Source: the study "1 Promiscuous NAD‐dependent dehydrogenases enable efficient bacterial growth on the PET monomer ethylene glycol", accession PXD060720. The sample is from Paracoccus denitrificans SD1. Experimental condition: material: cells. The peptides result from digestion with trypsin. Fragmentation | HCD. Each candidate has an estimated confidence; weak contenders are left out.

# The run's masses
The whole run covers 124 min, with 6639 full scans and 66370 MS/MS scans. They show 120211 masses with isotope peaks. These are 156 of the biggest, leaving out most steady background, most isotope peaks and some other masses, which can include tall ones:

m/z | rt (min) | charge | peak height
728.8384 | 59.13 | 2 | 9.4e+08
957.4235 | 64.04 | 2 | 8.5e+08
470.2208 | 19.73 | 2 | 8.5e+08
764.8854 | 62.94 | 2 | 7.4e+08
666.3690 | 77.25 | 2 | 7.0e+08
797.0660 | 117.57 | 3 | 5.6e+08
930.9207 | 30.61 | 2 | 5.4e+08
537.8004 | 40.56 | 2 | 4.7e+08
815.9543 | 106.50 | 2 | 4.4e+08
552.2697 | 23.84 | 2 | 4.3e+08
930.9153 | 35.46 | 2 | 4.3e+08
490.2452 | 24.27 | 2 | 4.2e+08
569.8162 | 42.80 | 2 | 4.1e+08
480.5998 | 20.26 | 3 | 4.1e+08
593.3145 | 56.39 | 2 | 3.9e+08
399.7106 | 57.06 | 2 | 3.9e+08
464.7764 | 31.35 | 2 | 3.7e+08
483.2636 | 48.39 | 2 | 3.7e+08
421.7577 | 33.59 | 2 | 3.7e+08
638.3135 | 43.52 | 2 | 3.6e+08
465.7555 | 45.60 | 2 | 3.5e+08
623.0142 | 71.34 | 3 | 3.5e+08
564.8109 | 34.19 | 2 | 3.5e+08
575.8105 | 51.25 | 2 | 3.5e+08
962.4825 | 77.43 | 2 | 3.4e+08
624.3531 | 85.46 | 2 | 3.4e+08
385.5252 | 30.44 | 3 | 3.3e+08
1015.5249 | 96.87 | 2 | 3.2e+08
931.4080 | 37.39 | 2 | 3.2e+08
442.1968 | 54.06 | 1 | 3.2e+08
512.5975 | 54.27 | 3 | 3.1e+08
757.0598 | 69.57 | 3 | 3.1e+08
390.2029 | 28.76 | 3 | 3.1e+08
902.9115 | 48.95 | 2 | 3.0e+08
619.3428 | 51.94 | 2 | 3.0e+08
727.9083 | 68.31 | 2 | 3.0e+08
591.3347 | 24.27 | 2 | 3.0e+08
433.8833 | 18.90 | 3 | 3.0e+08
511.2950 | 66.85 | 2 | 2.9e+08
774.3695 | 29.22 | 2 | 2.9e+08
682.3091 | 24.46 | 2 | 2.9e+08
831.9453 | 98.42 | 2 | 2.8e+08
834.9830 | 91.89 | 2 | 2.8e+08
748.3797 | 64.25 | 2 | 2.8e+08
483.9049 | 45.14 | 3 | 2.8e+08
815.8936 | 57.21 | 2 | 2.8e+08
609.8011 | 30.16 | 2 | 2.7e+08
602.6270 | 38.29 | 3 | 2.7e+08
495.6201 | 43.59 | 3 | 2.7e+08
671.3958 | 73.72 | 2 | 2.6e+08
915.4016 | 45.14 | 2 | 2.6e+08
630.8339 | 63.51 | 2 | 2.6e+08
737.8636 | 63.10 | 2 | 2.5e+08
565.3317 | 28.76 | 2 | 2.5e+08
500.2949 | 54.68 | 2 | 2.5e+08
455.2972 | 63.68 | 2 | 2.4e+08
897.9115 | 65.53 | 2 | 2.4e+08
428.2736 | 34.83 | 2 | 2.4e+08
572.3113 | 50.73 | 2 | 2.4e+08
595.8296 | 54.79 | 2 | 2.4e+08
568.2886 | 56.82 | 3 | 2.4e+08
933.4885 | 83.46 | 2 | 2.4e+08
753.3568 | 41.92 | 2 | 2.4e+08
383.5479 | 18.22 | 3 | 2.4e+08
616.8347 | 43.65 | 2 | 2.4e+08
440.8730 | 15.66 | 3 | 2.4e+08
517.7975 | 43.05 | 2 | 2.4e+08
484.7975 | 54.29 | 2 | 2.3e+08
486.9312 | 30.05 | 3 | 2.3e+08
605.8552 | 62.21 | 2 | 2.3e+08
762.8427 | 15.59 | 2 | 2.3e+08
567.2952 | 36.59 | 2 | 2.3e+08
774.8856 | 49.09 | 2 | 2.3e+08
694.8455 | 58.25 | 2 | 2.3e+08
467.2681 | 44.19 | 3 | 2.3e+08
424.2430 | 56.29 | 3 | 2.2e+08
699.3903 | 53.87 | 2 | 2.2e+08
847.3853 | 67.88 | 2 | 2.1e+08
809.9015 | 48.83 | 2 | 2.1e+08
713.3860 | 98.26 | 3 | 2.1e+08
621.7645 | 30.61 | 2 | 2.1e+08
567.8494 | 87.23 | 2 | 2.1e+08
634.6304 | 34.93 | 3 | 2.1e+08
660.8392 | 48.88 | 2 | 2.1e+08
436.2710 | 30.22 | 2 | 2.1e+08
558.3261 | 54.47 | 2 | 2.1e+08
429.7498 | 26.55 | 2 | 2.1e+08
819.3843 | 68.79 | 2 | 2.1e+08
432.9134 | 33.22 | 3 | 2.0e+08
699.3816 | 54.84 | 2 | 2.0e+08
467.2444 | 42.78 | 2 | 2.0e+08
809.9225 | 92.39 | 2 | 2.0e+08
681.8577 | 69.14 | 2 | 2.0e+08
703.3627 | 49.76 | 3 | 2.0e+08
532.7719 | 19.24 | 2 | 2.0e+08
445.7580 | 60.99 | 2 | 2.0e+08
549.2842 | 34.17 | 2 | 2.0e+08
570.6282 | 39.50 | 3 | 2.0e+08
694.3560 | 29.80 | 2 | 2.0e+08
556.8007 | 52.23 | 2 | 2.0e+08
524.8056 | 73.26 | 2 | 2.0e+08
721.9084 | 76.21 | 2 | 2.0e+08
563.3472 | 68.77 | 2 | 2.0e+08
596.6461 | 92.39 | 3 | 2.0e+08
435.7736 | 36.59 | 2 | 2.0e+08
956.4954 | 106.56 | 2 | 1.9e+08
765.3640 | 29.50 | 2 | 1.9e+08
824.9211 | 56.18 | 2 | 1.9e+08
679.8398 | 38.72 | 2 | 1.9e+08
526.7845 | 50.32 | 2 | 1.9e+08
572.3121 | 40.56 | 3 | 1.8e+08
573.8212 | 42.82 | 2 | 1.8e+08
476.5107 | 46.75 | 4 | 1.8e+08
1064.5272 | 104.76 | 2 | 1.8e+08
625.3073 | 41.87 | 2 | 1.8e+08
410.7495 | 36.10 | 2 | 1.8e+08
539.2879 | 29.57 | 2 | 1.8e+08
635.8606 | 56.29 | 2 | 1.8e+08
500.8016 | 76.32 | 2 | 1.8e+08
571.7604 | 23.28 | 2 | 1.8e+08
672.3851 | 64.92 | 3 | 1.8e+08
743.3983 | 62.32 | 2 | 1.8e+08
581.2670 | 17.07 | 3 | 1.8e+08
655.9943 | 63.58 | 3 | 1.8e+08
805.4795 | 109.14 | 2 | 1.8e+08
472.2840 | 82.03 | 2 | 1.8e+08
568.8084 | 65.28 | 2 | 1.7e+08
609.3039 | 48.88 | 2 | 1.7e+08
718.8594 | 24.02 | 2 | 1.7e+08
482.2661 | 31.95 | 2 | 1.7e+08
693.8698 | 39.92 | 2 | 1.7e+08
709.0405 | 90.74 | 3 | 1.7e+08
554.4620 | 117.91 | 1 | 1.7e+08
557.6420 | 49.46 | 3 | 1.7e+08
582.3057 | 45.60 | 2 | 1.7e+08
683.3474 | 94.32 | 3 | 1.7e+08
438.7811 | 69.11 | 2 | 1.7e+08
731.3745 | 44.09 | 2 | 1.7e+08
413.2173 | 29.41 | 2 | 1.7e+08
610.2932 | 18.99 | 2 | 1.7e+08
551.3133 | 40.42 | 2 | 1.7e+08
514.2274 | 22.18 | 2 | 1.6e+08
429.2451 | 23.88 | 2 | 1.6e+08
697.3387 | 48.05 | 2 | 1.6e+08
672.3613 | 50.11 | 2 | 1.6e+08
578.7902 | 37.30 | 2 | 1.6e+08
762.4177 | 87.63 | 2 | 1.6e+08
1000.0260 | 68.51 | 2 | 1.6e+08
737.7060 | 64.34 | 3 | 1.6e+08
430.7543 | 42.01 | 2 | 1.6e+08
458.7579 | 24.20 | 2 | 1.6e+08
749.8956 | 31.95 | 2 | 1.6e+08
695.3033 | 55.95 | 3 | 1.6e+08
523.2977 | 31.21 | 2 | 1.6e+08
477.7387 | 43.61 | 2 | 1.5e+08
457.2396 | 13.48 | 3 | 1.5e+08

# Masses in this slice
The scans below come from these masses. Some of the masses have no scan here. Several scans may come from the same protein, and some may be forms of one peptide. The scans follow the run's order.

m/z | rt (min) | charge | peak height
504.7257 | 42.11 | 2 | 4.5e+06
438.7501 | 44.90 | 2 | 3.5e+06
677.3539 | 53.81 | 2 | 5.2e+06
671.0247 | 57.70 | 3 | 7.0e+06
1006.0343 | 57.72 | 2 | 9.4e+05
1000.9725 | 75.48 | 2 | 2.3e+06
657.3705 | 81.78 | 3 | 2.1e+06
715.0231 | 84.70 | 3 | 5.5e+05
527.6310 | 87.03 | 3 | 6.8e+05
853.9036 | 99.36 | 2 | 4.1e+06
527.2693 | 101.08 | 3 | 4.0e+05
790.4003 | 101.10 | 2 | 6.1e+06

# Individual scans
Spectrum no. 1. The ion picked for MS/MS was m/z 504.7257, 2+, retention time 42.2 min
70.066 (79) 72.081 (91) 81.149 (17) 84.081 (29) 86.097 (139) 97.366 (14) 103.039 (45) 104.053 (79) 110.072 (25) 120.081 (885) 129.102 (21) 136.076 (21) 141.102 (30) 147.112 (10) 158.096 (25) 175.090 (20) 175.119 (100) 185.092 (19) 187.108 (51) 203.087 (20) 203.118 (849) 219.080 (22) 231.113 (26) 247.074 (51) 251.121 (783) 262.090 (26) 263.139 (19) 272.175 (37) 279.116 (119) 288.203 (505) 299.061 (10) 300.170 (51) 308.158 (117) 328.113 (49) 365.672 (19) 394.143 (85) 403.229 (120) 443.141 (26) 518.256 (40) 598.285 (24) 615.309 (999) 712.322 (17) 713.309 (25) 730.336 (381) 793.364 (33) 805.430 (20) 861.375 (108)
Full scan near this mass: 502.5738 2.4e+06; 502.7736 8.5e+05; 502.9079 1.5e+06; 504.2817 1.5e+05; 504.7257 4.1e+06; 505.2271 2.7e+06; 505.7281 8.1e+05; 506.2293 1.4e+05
Identified fragments:
- y1+, 175.119
- y2+, 288.203
- y3+, 403.229
- y4+, 518.256
- y5+, 615.309
- y5++, 308.158
- y6+, 730.336
- y6++, 365.672
- y7+, 861.375
- b2+, 279.116
- b3+, 394.143
- y5-NH3+, 598.285
- y6-H2O+, 712.322
- y6-NH3+, 713.309
- a2+, 251.121
- internal MD-CO, 219.080
- internal MD, 247.074
- internal DPD, 328.113
- internal DPDD, 443.141
- imm(P), 70.066
- imm(L/I), 86.097
- imm(M), 104.053
- imm(F), 120.081
Candidates, best first: {"FMDPDDLR": "99%"}

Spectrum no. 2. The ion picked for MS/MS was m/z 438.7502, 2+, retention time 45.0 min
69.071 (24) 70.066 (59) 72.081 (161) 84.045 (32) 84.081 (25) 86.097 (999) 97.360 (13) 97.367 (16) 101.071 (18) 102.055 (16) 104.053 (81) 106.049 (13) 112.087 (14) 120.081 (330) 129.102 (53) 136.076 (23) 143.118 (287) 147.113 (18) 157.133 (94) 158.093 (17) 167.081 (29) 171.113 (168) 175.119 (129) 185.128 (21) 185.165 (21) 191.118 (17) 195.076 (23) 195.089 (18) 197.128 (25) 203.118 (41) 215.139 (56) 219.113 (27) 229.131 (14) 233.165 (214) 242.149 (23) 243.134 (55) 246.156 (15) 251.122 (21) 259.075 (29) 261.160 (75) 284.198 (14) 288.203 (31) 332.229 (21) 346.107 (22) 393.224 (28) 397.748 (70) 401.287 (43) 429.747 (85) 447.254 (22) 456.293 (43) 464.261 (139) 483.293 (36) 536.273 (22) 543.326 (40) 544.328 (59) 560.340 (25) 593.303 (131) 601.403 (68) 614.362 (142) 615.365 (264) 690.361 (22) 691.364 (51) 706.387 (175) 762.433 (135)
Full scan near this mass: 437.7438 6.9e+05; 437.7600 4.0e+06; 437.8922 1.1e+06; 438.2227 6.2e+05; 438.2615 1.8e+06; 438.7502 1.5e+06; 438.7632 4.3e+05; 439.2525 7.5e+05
Identified fragments:
- y1+, 175.119
- y2+, 246.156
- y3+, 393.224
- y4+, 464.261
- y5+, 593.303
- y6+, 706.387
- b2+, 171.113
- b3+, 284.198
- y1-NH3+, 158.093
- y2-NH3+, 229.131
- a2+, 143.118
- precursor-H2O++, 429.747
- internal AF-CO, 191.118
- internal LE-CO, 215.139
- internal AF, 219.113
- internal LE, 243.134
- imm(V), 72.081
- imm(E-H2O), 84.045
- imm(L/I), 86.097
- imm(E), 102.055
- imm(R-NH3), 112.087
- imm(F), 120.081
Candidates, best first: {"AVLEAFAR": "99%"}

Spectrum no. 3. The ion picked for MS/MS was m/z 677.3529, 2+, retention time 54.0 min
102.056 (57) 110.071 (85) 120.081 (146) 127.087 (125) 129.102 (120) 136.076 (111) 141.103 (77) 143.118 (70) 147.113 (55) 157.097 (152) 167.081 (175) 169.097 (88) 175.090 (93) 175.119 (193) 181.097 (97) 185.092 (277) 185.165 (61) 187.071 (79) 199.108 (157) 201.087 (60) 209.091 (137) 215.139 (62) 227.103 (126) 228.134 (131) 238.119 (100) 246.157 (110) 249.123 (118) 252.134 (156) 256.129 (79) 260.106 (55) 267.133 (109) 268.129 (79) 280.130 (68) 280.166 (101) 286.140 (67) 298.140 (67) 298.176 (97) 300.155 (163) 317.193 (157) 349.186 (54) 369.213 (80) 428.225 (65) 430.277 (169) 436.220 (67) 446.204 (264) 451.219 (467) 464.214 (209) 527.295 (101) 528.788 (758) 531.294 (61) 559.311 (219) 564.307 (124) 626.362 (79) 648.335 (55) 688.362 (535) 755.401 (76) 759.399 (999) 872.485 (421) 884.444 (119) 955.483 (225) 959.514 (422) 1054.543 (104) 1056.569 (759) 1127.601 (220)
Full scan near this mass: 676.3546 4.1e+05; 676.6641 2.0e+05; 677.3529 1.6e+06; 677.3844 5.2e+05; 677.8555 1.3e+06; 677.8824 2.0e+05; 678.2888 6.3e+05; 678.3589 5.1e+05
Identified fragments:
- y1+, 175.119
- y2+, 246.157
- y3+, 317.193
- y4+, 430.277
- y6+, 688.362
- y7+, 759.399
- y8+, 872.485
- y9+, 959.514
- y10+, 1056.569
- y10++, 528.788
- y11+, 1127.601
- y11++, 564.307
- b2+, 227.103
- b3+, 298.140
- b2-H2O+, 209.091
- b3-H2O+, 280.130
- b5-H2O+, 464.214
- b7-H2O+, 648.335
- a1+, 102.056
- a2+, 199.108
- internal PA-CO, 141.103
- internal PS-CO, 157.097
- internal PS-H2O, 167.081
- internal PA, 169.097
- internal PS, 185.092
- internal AE, 201.087
- internal APS-H2O, 238.119
- internal APS, 256.129
- internal PSL-H2O, 280.166
- internal PSL, 298.176
- internal APSL, 369.213
Candidates, best first: {"EPAPSLAEEIAAR": "99%"}

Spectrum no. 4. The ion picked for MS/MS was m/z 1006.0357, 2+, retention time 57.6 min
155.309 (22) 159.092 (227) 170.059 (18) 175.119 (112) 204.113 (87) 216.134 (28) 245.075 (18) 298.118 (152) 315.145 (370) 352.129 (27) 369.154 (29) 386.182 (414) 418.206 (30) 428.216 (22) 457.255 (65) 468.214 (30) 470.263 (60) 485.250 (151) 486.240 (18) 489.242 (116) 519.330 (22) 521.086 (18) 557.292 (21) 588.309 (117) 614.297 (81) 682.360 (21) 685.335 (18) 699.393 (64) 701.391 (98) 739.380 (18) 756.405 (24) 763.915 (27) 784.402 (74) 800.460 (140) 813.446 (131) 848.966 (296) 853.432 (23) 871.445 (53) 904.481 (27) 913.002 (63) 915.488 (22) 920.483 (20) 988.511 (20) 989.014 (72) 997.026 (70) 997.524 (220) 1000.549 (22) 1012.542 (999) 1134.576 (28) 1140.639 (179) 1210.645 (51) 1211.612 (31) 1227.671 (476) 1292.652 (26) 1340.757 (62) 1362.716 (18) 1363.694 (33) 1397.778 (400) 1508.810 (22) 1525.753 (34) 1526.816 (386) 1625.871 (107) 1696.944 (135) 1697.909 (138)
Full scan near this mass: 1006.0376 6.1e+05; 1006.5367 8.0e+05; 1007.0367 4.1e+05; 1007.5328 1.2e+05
Identified fragments:
- y1+, 175.119
- y3+, 418.206
- y4+, 489.242
- y5+, 588.309
- y6+, 701.391
- y7+, 800.460
- y8+, 915.488
- y9+, 1012.542
- y10+, 1140.639
- y11+, 1227.671
- y12+, 1340.757
- y13+, 1397.778
- y13++, 699.393
- y14+, 1526.816
- y14++, 763.915
- y15+, 1625.871
- y15++, 813.446
- y16+, 1696.944
- y16++, 848.966
- y17++, 913.002
- b2+, 315.145
- b3+, 386.182
- b4+, 485.250
- b5+, 614.297
- b7+, 784.402
- b11+, 1211.612
- y11-NH3+, 1210.645
- y14-H2O+, 1508.810
- y17-NH3++, 904.481
- b2-NH3+, 298.118
- b3-NH3+, 369.154
- b8-H2O+, 853.432
- b12-H2O+, 1292.652
- a4+, 457.255
- a7+, 756.405
- precursor-H2O++, 997.026
- precursor-NH3++, 997.524
- internal SK, 216.134
- internal QAVE, 428.216
- imm(W), 159.092
Candidates, best first: {"WQAVEGLSKPDVIVANER": "99%"}

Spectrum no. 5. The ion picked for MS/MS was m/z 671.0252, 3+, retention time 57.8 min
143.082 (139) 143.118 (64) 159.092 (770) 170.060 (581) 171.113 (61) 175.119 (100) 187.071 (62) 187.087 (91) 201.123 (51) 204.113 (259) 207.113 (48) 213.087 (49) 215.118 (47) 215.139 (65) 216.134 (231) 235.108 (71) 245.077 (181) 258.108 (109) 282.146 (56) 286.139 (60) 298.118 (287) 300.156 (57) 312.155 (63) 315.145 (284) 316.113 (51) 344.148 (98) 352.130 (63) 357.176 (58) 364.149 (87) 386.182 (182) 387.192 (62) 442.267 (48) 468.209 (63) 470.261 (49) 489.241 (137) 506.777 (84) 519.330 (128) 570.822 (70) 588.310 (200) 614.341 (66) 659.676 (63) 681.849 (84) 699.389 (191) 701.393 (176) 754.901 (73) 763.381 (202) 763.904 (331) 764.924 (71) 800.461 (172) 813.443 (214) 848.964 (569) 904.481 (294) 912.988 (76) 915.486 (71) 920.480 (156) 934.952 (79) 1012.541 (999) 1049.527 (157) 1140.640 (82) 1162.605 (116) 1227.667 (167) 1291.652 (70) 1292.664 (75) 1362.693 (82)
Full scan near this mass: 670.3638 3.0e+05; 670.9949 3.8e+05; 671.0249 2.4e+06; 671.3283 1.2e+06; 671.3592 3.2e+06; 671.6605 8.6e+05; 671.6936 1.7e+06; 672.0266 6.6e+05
The same neutral mass as scan 4, at another charge and at about the same time. Recurring here: scan 4's y8+, y9+, y10+, y11+, y13++, y15++, y16++ and y17++.
Identified fragments:
- y1+, 175.119
- y4+, 489.241
- y5+, 588.310
- y6+, 701.393
- y7+, 800.461
- y8+, 915.486
- y9+, 1012.541
- y9++, 506.777
- y10+, 1140.640
- y10++, 570.822
- y11+, 1227.667
- y11++, 614.341
- y13++, 699.389
- y15++, 813.443
- y16++, 848.964
- y17++, 912.988
- b2+, 315.145
- b3+, 386.182
- y14-H2O++, 754.901
- y17-NH3++, 904.481
- b2-NH3+, 298.118
- b12-H2O+, 1292.664
- internal AV-CO, 143.118
- internal AV, 171.113
- internal EG, 187.071
- internal LS, 201.123
- internal PD, 213.087
- internal SK, 216.134
- internal AVE-H2O, 282.146
- internal VEG, 286.139
- internal AVE, 300.156
- internal PDV, 312.155
- internal AVEG, 357.176
- imm(W), 159.092
Candidates, best first: {"WQAVEGLSKPDVIVANER": "99%"}

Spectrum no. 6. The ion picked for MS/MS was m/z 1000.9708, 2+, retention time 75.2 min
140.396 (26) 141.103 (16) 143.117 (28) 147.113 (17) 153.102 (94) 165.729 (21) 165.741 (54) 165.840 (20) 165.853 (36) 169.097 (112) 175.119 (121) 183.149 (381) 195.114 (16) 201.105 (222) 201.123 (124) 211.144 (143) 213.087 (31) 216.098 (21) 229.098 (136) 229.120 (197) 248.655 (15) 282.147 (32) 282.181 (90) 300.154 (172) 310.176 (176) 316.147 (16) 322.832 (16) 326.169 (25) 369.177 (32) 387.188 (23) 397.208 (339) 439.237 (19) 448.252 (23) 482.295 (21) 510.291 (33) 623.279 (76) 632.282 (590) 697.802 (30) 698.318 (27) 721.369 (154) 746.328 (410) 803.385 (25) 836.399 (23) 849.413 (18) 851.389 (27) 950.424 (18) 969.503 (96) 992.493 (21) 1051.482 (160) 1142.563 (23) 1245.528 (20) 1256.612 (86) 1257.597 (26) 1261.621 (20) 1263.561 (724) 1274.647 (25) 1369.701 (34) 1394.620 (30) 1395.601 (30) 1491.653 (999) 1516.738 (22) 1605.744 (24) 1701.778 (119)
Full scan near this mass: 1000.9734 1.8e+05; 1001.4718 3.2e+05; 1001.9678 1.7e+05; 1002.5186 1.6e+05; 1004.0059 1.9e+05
Identified fragments:
- y1+, 175.119
- y4+, 448.252
- y6+, 721.369
- y7+, 836.399
- y8+, 950.424
- y9+, 1051.482
- y11+, 1263.561
- y11++, 632.282
- y12+, 1394.620
- y12++, 697.802
- y13+, 1491.653
- y13++, 746.328
- y15+, 1701.778
- y15++, 851.389
- b2+, 229.120
- b3+, 300.154
- b4+, 397.208
- b5+, 510.291
- y11-H2O+, 1245.528
- y11-H2O++, 623.279
- b3-H2O+, 282.147
- a2+, 201.123
- a5+, 482.295
- internal AP-CO, 141.103
- internal AP, 169.097
- internal PI-CO, 183.149
- internal PM-CO, 201.105
- internal PI, 211.144
- internal PD, 213.087
- internal TN, 216.098
- internal PM, 229.098
- internal IAP, 282.181
- internal PIPM, 439.237
Candidates, best first: {"DIAPIPMPDTNDSWATTR": "99%"}

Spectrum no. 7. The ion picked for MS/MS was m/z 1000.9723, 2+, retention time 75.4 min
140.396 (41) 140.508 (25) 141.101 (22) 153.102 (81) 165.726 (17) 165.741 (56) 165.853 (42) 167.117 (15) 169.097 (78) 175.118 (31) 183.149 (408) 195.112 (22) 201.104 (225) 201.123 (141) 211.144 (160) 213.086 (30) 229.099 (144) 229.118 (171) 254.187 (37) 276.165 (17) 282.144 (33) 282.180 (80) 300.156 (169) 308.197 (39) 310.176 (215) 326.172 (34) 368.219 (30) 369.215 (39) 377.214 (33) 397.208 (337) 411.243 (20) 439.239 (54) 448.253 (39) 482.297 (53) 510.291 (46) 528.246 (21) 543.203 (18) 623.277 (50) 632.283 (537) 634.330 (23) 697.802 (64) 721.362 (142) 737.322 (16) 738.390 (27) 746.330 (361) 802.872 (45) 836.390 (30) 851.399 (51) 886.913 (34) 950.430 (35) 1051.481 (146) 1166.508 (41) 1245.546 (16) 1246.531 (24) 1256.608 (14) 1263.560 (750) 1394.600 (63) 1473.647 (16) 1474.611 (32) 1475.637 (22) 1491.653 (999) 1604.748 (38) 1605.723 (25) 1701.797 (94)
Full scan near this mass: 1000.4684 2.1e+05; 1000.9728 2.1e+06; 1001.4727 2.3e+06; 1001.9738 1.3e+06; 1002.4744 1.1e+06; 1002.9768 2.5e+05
The same precursor as scan 6 and at about the same time. Recurring here: that scan's y11+, y11++, y12+, y12++, y13+, y13++, y15+ and y15++.
Identified fragments:
- y1+, 175.118
- y2+, 276.165
- y3+, 377.214
- y4+, 448.253
- y5+, 634.330
- y6+, 721.362
- y7+, 836.390
- y8+, 950.430
- y9+, 1051.481
- y10+, 1166.508
- y11+, 1263.560
- y11++, 632.283
- y12+, 1394.600
- y12++, 697.802
- y13+, 1491.653
- y13++, 746.330
- y14+, 1604.748
- y14++, 802.872
- y15+, 1701.797
- y15++, 851.399
- y16++, 886.913
- b2+, 229.118
- b3+, 300.156
- b4+, 397.208
- b5+, 510.291
- b7+, 738.390
- y11-H2O+, 1245.546
- y11-NH3+, 1246.531
- y11-H2O++, 623.277
- y13-H2O+, 1473.647
- y13-H2O++, 737.322
- b3-H2O+, 282.144
- a2+, 201.123
- a4+, 369.215
- a5+, 482.297
- internal AP-CO, 141.101
- internal AP, 169.097
- internal PI-CO, 183.149
- internal PM-CO, 201.104
- internal PI, 211.144
- internal PD, 213.086
- internal PM, 229.099
- internal IAP, 282.180
- internal PIP, 308.197
- internal PIPM, 439.239
- internal PDTND, 543.203
Candidates, best first: {"DIAPIPMPDTNDSWATTR": "99%"}

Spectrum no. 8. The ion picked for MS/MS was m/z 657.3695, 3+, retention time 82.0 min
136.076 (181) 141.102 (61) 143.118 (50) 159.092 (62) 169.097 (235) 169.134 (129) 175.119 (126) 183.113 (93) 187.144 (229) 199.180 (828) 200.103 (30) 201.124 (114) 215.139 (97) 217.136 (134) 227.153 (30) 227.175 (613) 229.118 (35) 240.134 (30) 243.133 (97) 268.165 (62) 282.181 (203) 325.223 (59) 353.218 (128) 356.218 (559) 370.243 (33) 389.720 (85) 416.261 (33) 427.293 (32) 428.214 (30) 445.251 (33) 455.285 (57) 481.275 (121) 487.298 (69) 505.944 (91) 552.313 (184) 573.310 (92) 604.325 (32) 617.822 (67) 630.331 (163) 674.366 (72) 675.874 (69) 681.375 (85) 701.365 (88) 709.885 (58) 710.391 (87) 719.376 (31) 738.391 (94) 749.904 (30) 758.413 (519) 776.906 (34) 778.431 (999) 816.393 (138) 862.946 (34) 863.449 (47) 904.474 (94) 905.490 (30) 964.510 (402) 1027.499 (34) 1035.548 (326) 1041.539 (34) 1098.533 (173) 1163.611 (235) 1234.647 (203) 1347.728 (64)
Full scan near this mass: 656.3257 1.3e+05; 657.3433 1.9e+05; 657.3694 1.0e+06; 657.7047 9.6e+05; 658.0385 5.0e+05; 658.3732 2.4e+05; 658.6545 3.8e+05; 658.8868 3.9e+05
Identified fragments:
- y1+, 175.119
- y4+, 416.261
- y5+, 487.298
- y7+, 681.375
- y8+, 778.431
- y8++, 389.720
- y9+, 964.510
- y10+, 1035.548
- y11+, 1163.611
- y12+, 1234.647
- y12++, 617.822
- y13+, 1347.728
- y13++, 674.366
- y14++, 709.885
- y15++, 758.413
- b2+, 227.175
- b3+, 356.218
- b4+, 455.285
- y14-NH3++, 701.365
- y15-NH3++, 749.904
- a2+, 199.180
- a4+, 427.293
- internal PA-CO, 141.102
- internal PA, 169.097
- internal AQ, 200.103
- internal EV-CO, 201.124
- internal IE-CO, 215.139
- internal EV, 229.118
- internal IE, 243.133
- internal VPA, 268.165
- internal PAL, 282.181
- internal PALA, 353.218
- internal PALAQ, 481.275
- internal PALAQA, 552.313
- imm(W), 159.092
- y14++ isotope, 710.391
Candidates, best first: {"LIEVPALAQAWPGHAAVAR": "99%"}

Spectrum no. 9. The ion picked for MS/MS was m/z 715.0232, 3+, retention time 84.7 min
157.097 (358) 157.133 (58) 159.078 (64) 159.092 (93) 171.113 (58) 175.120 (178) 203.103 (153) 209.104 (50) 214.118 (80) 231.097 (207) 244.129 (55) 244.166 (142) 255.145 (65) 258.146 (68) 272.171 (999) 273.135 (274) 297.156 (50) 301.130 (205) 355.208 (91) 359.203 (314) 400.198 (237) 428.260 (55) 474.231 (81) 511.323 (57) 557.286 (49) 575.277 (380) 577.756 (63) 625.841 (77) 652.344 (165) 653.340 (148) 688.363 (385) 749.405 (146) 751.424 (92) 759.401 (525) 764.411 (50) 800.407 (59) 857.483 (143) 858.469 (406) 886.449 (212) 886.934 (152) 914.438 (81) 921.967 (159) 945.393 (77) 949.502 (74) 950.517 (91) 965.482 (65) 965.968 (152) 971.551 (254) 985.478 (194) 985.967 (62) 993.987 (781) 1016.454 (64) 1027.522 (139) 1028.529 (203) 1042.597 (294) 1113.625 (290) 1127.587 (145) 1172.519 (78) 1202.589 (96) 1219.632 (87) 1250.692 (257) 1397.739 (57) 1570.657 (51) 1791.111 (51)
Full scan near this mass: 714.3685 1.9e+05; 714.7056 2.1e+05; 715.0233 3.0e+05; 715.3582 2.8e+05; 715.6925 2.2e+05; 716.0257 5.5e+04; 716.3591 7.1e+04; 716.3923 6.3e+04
Identified fragments:
- y1+, 175.120
- y2+, 272.171
- y3+, 359.203
- y4+, 474.231
- y5+, 575.277
- y6+, 688.363
- y7+, 759.401
- y8+, 858.469
- y9+, 971.551
- y10+, 1042.597
- y11+, 1113.625
- y12+, 1250.692
- y12++, 625.841
- y13+, 1397.739
- y16++, 886.449
- y17++, 921.967
- y18++, 965.482
- y19++, 993.987
- b2+, 157.097
- b3+, 214.118
- b12+, 1172.519
- y2-NH3+, 255.145
- y19-NH3++, 985.478
- b12-H2O++, 577.756
- internal SA, 159.078
- internal VA, 171.113
- internal HA, 209.104
- internal VGS, 244.129
Candidates, best first: {"GVGSANMEFHAAIVALTDSPR": "99%"}

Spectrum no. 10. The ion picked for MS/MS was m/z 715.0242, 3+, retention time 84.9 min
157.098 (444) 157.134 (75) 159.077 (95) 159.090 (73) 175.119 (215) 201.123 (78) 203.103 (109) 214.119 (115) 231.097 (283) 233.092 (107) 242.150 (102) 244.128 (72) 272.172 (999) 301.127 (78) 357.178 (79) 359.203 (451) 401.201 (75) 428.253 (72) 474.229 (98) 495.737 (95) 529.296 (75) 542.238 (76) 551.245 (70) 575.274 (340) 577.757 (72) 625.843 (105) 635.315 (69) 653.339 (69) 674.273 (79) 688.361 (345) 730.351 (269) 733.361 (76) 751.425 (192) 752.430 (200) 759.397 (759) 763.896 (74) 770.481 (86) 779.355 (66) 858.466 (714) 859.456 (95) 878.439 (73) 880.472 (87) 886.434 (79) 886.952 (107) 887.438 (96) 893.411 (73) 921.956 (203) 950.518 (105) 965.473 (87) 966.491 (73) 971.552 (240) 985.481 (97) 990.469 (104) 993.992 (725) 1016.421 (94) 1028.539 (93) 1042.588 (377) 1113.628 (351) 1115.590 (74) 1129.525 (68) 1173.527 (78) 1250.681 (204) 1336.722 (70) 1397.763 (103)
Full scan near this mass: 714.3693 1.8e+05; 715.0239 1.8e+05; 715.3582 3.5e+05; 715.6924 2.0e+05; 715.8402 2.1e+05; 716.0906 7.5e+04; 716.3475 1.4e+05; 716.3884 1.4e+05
The same precursor as scan 9 and at about the same time. The peaks in common include scan 9's y11+, y12+, y12++, y13+, y16++, y17++, y18++ and y19++.
Identified fragments:
- y1+, 175.119
- y2+, 272.172
- y3+, 359.203
- y4+, 474.229
- y5+, 575.274
- y6+, 688.361
- y7+, 759.397
- y8+, 858.466
- y9+, 971.552
- y10+, 1042.588
- y11+, 1113.628
- y12+, 1250.681
- y12++, 625.843
- y13+, 1397.763
- y14++, 763.896
- y16++, 886.434
- y17++, 921.956
- y18++, 965.473
- y19++, 993.992
- b2+, 157.098
- b3+, 214.119
- b11++, 551.245
- y19-NH3++, 985.481
- b11-H2O++, 542.238
- b12-H2O++, 577.757
- internal SA, 159.077
- internal VGS, 244.128
- internal ALTD, 401.201
Candidates, best first: {"GVGSANMEFHAAIVALTDSPR": "99%"}

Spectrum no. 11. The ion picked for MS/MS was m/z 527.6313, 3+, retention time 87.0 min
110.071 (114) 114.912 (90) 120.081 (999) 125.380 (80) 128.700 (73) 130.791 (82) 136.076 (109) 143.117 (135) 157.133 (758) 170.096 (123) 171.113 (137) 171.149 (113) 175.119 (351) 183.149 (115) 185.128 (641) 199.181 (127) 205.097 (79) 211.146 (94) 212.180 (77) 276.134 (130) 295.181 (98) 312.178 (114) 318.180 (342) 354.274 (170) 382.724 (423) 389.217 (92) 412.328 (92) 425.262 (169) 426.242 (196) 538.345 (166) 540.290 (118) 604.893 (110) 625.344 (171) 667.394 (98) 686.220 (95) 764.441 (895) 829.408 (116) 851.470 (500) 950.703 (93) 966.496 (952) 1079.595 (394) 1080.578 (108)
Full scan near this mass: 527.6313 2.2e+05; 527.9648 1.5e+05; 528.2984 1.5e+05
Identified fragments:
- y1+, 175.119
- y2+, 312.178
- y3+, 425.262
- y4+, 538.345
- y5+, 667.394
- y6+, 764.441
- y6++, 382.724
- y7+, 851.470
- y7++, 426.242
- y8+, 966.496
- y9+, 1079.595
- y9++, 540.290
- y11++, 625.344
- b2+, 185.128
- b4+, 389.217
- a2+, 157.133
- internal GL-CO, 143.117
- internal GL, 171.113
- internal FG, 205.097
- internal AFG, 276.134
- internal FGL, 318.180
- imm(H), 110.071
- imm(F), 120.081
Candidates, best first: {"LAFGLLDSPELLHR": "99%"}

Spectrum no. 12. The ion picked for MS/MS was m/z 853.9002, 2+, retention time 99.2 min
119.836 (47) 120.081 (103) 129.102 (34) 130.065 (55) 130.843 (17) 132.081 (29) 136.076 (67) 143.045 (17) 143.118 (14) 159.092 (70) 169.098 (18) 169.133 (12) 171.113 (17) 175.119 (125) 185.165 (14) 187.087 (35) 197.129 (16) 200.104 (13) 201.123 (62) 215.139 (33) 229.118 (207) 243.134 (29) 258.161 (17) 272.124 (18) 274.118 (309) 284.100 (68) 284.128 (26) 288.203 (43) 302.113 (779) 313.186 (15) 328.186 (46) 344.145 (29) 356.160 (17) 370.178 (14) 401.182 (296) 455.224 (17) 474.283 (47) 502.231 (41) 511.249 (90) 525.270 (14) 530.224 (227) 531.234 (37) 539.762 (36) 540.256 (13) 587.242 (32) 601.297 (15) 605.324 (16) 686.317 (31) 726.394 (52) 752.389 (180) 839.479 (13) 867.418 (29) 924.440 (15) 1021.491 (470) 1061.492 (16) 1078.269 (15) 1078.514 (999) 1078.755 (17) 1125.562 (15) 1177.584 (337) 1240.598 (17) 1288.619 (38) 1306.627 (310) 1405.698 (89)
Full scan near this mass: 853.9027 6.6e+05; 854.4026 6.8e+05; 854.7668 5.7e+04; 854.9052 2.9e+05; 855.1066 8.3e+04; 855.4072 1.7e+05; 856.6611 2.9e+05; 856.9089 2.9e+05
Identified fragments:
- y1+, 175.119
- y2+, 288.203
- y3+, 474.283
- y4+, 605.324
- y5+, 752.389
- y6+, 867.418
- y7+, 924.440
- y8+, 1021.491
- y8++, 511.249
- y9+, 1078.514
- y9++, 539.762
- y10+, 1177.584
- y11+, 1306.627
- y12+, 1405.698
- b2+, 302.113
- b3+, 401.182
- b4+, 530.224
- b6+, 686.317
- y9-NH3+, 1061.492
- y11-H2O+, 1288.619
- b2-H2O+, 284.100
- a2+, 274.118
- a4+, 502.231
- internal VE-CO, 201.123
- internal VE, 229.118
- internal VEV, 328.186
- imm(F), 120.081
- imm(W), 159.092
Candidates, best first: {"DWVEVGPGDFMWLR": "99%"}

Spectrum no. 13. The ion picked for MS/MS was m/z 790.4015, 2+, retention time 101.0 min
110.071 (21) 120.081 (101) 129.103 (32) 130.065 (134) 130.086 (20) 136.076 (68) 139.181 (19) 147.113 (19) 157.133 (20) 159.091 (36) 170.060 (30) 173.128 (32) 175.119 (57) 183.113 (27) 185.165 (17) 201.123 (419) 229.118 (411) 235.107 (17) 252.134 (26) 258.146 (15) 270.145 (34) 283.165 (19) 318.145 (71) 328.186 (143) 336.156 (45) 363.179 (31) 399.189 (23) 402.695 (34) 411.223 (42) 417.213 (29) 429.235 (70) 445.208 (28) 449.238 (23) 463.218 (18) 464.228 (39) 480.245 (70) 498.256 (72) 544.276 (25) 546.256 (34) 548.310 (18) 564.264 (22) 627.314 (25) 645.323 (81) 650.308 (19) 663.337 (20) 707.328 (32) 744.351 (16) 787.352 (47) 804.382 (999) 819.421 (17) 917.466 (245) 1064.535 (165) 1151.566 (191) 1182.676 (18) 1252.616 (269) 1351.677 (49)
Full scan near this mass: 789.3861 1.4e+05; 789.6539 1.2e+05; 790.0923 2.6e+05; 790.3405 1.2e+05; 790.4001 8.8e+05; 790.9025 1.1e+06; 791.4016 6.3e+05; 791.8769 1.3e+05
Identified fragments:
- y1+, 175.119
- y3+, 363.179
- y4+, 464.228
- y5+, 650.308
- y6+, 707.328
- y7+, 804.382
- y7++, 402.695
- y8+, 917.466
- y9+, 1064.535
- y10+, 1151.566
- y11+, 1252.616
- y12+, 1351.677
- b2+, 229.118
- b3+, 328.186
- b4+, 429.235
- b6+, 663.337
- y7-NH3+, 787.352
- b4-H2O+, 411.223
- b5-H2O+, 498.256
- b6-H2O+, 645.323
- a2+, 201.123
- internal SF, 235.107
- internal TSF-H2O, 318.145
- internal TSF, 336.156
- internal TSFL, 449.238
- imm(F), 120.081
- imm(W), 159.091
Candidates, best first: {"DIVTSFLPGWTGMR": "99%"}

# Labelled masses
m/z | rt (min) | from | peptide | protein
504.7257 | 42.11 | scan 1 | FMDPDDLR | Cupin type-2 domain-containing protein (A1B8L6)
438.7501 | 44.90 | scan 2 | AVLEAFAR | Transcriptional regulator, GntR family (A1AYT8)
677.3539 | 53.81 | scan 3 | EPAPSLAEEIAAR | Transcriptional regulator, GntR family (A1AYT8)
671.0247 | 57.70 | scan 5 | WQAVEGLSKPDVIVANER | Cupin type-2 domain-containing protein (A1B8L6)
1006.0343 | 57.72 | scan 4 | WQAVEGLSKPDVIVANER | Cupin type-2 domain-containing protein (A1B8L6)
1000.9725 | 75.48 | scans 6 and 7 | DIAPIPMPDTNDSWATTR | Cupin type-2 domain-containing protein (A1B8L6)
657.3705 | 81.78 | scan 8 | LIEVPALAQAWPGHAAVAR | Transcriptional regulator, GntR family (A1AYT8)
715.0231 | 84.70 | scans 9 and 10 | GVGSANMEFHAAIVALTDSPR | Transcriptional regulator, GntR family (A1AYT8)
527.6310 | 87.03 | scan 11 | LAFGLLDSPELLHR | Transcriptional regulator, GntR family (A1AYT8)
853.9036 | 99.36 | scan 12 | DWVEVGPGDFMWLR | Cupin type-2 domain-containing protein (A1B8L6)
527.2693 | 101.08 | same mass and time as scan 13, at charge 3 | DIVTSFLPGWTGMR | Cupin type-2 domain-containing protein (A1B8L6)
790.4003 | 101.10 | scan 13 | DIVTSFLPGWTGMR | Cupin type-2 domain-containing protein (A1B8L6)

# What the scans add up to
- Scans 1, 4, 5, 6, 7, 12 and 13: 5 peptides of Cupin type-2 domain-containing protein (Pden_3794, A1B8L6). These scans cover residues 42-55, 146-189 and 231-244 of its 275 residues.
- Scans 2, 3, 8, 9, 10 and 11: 5 peptides of Transcriptional regulator, GntR family (Pden_0318, A1AYT8). These scans cover residues 6-18, 90-108, 127-147, 161-174 and 209-216 of its 218 residues.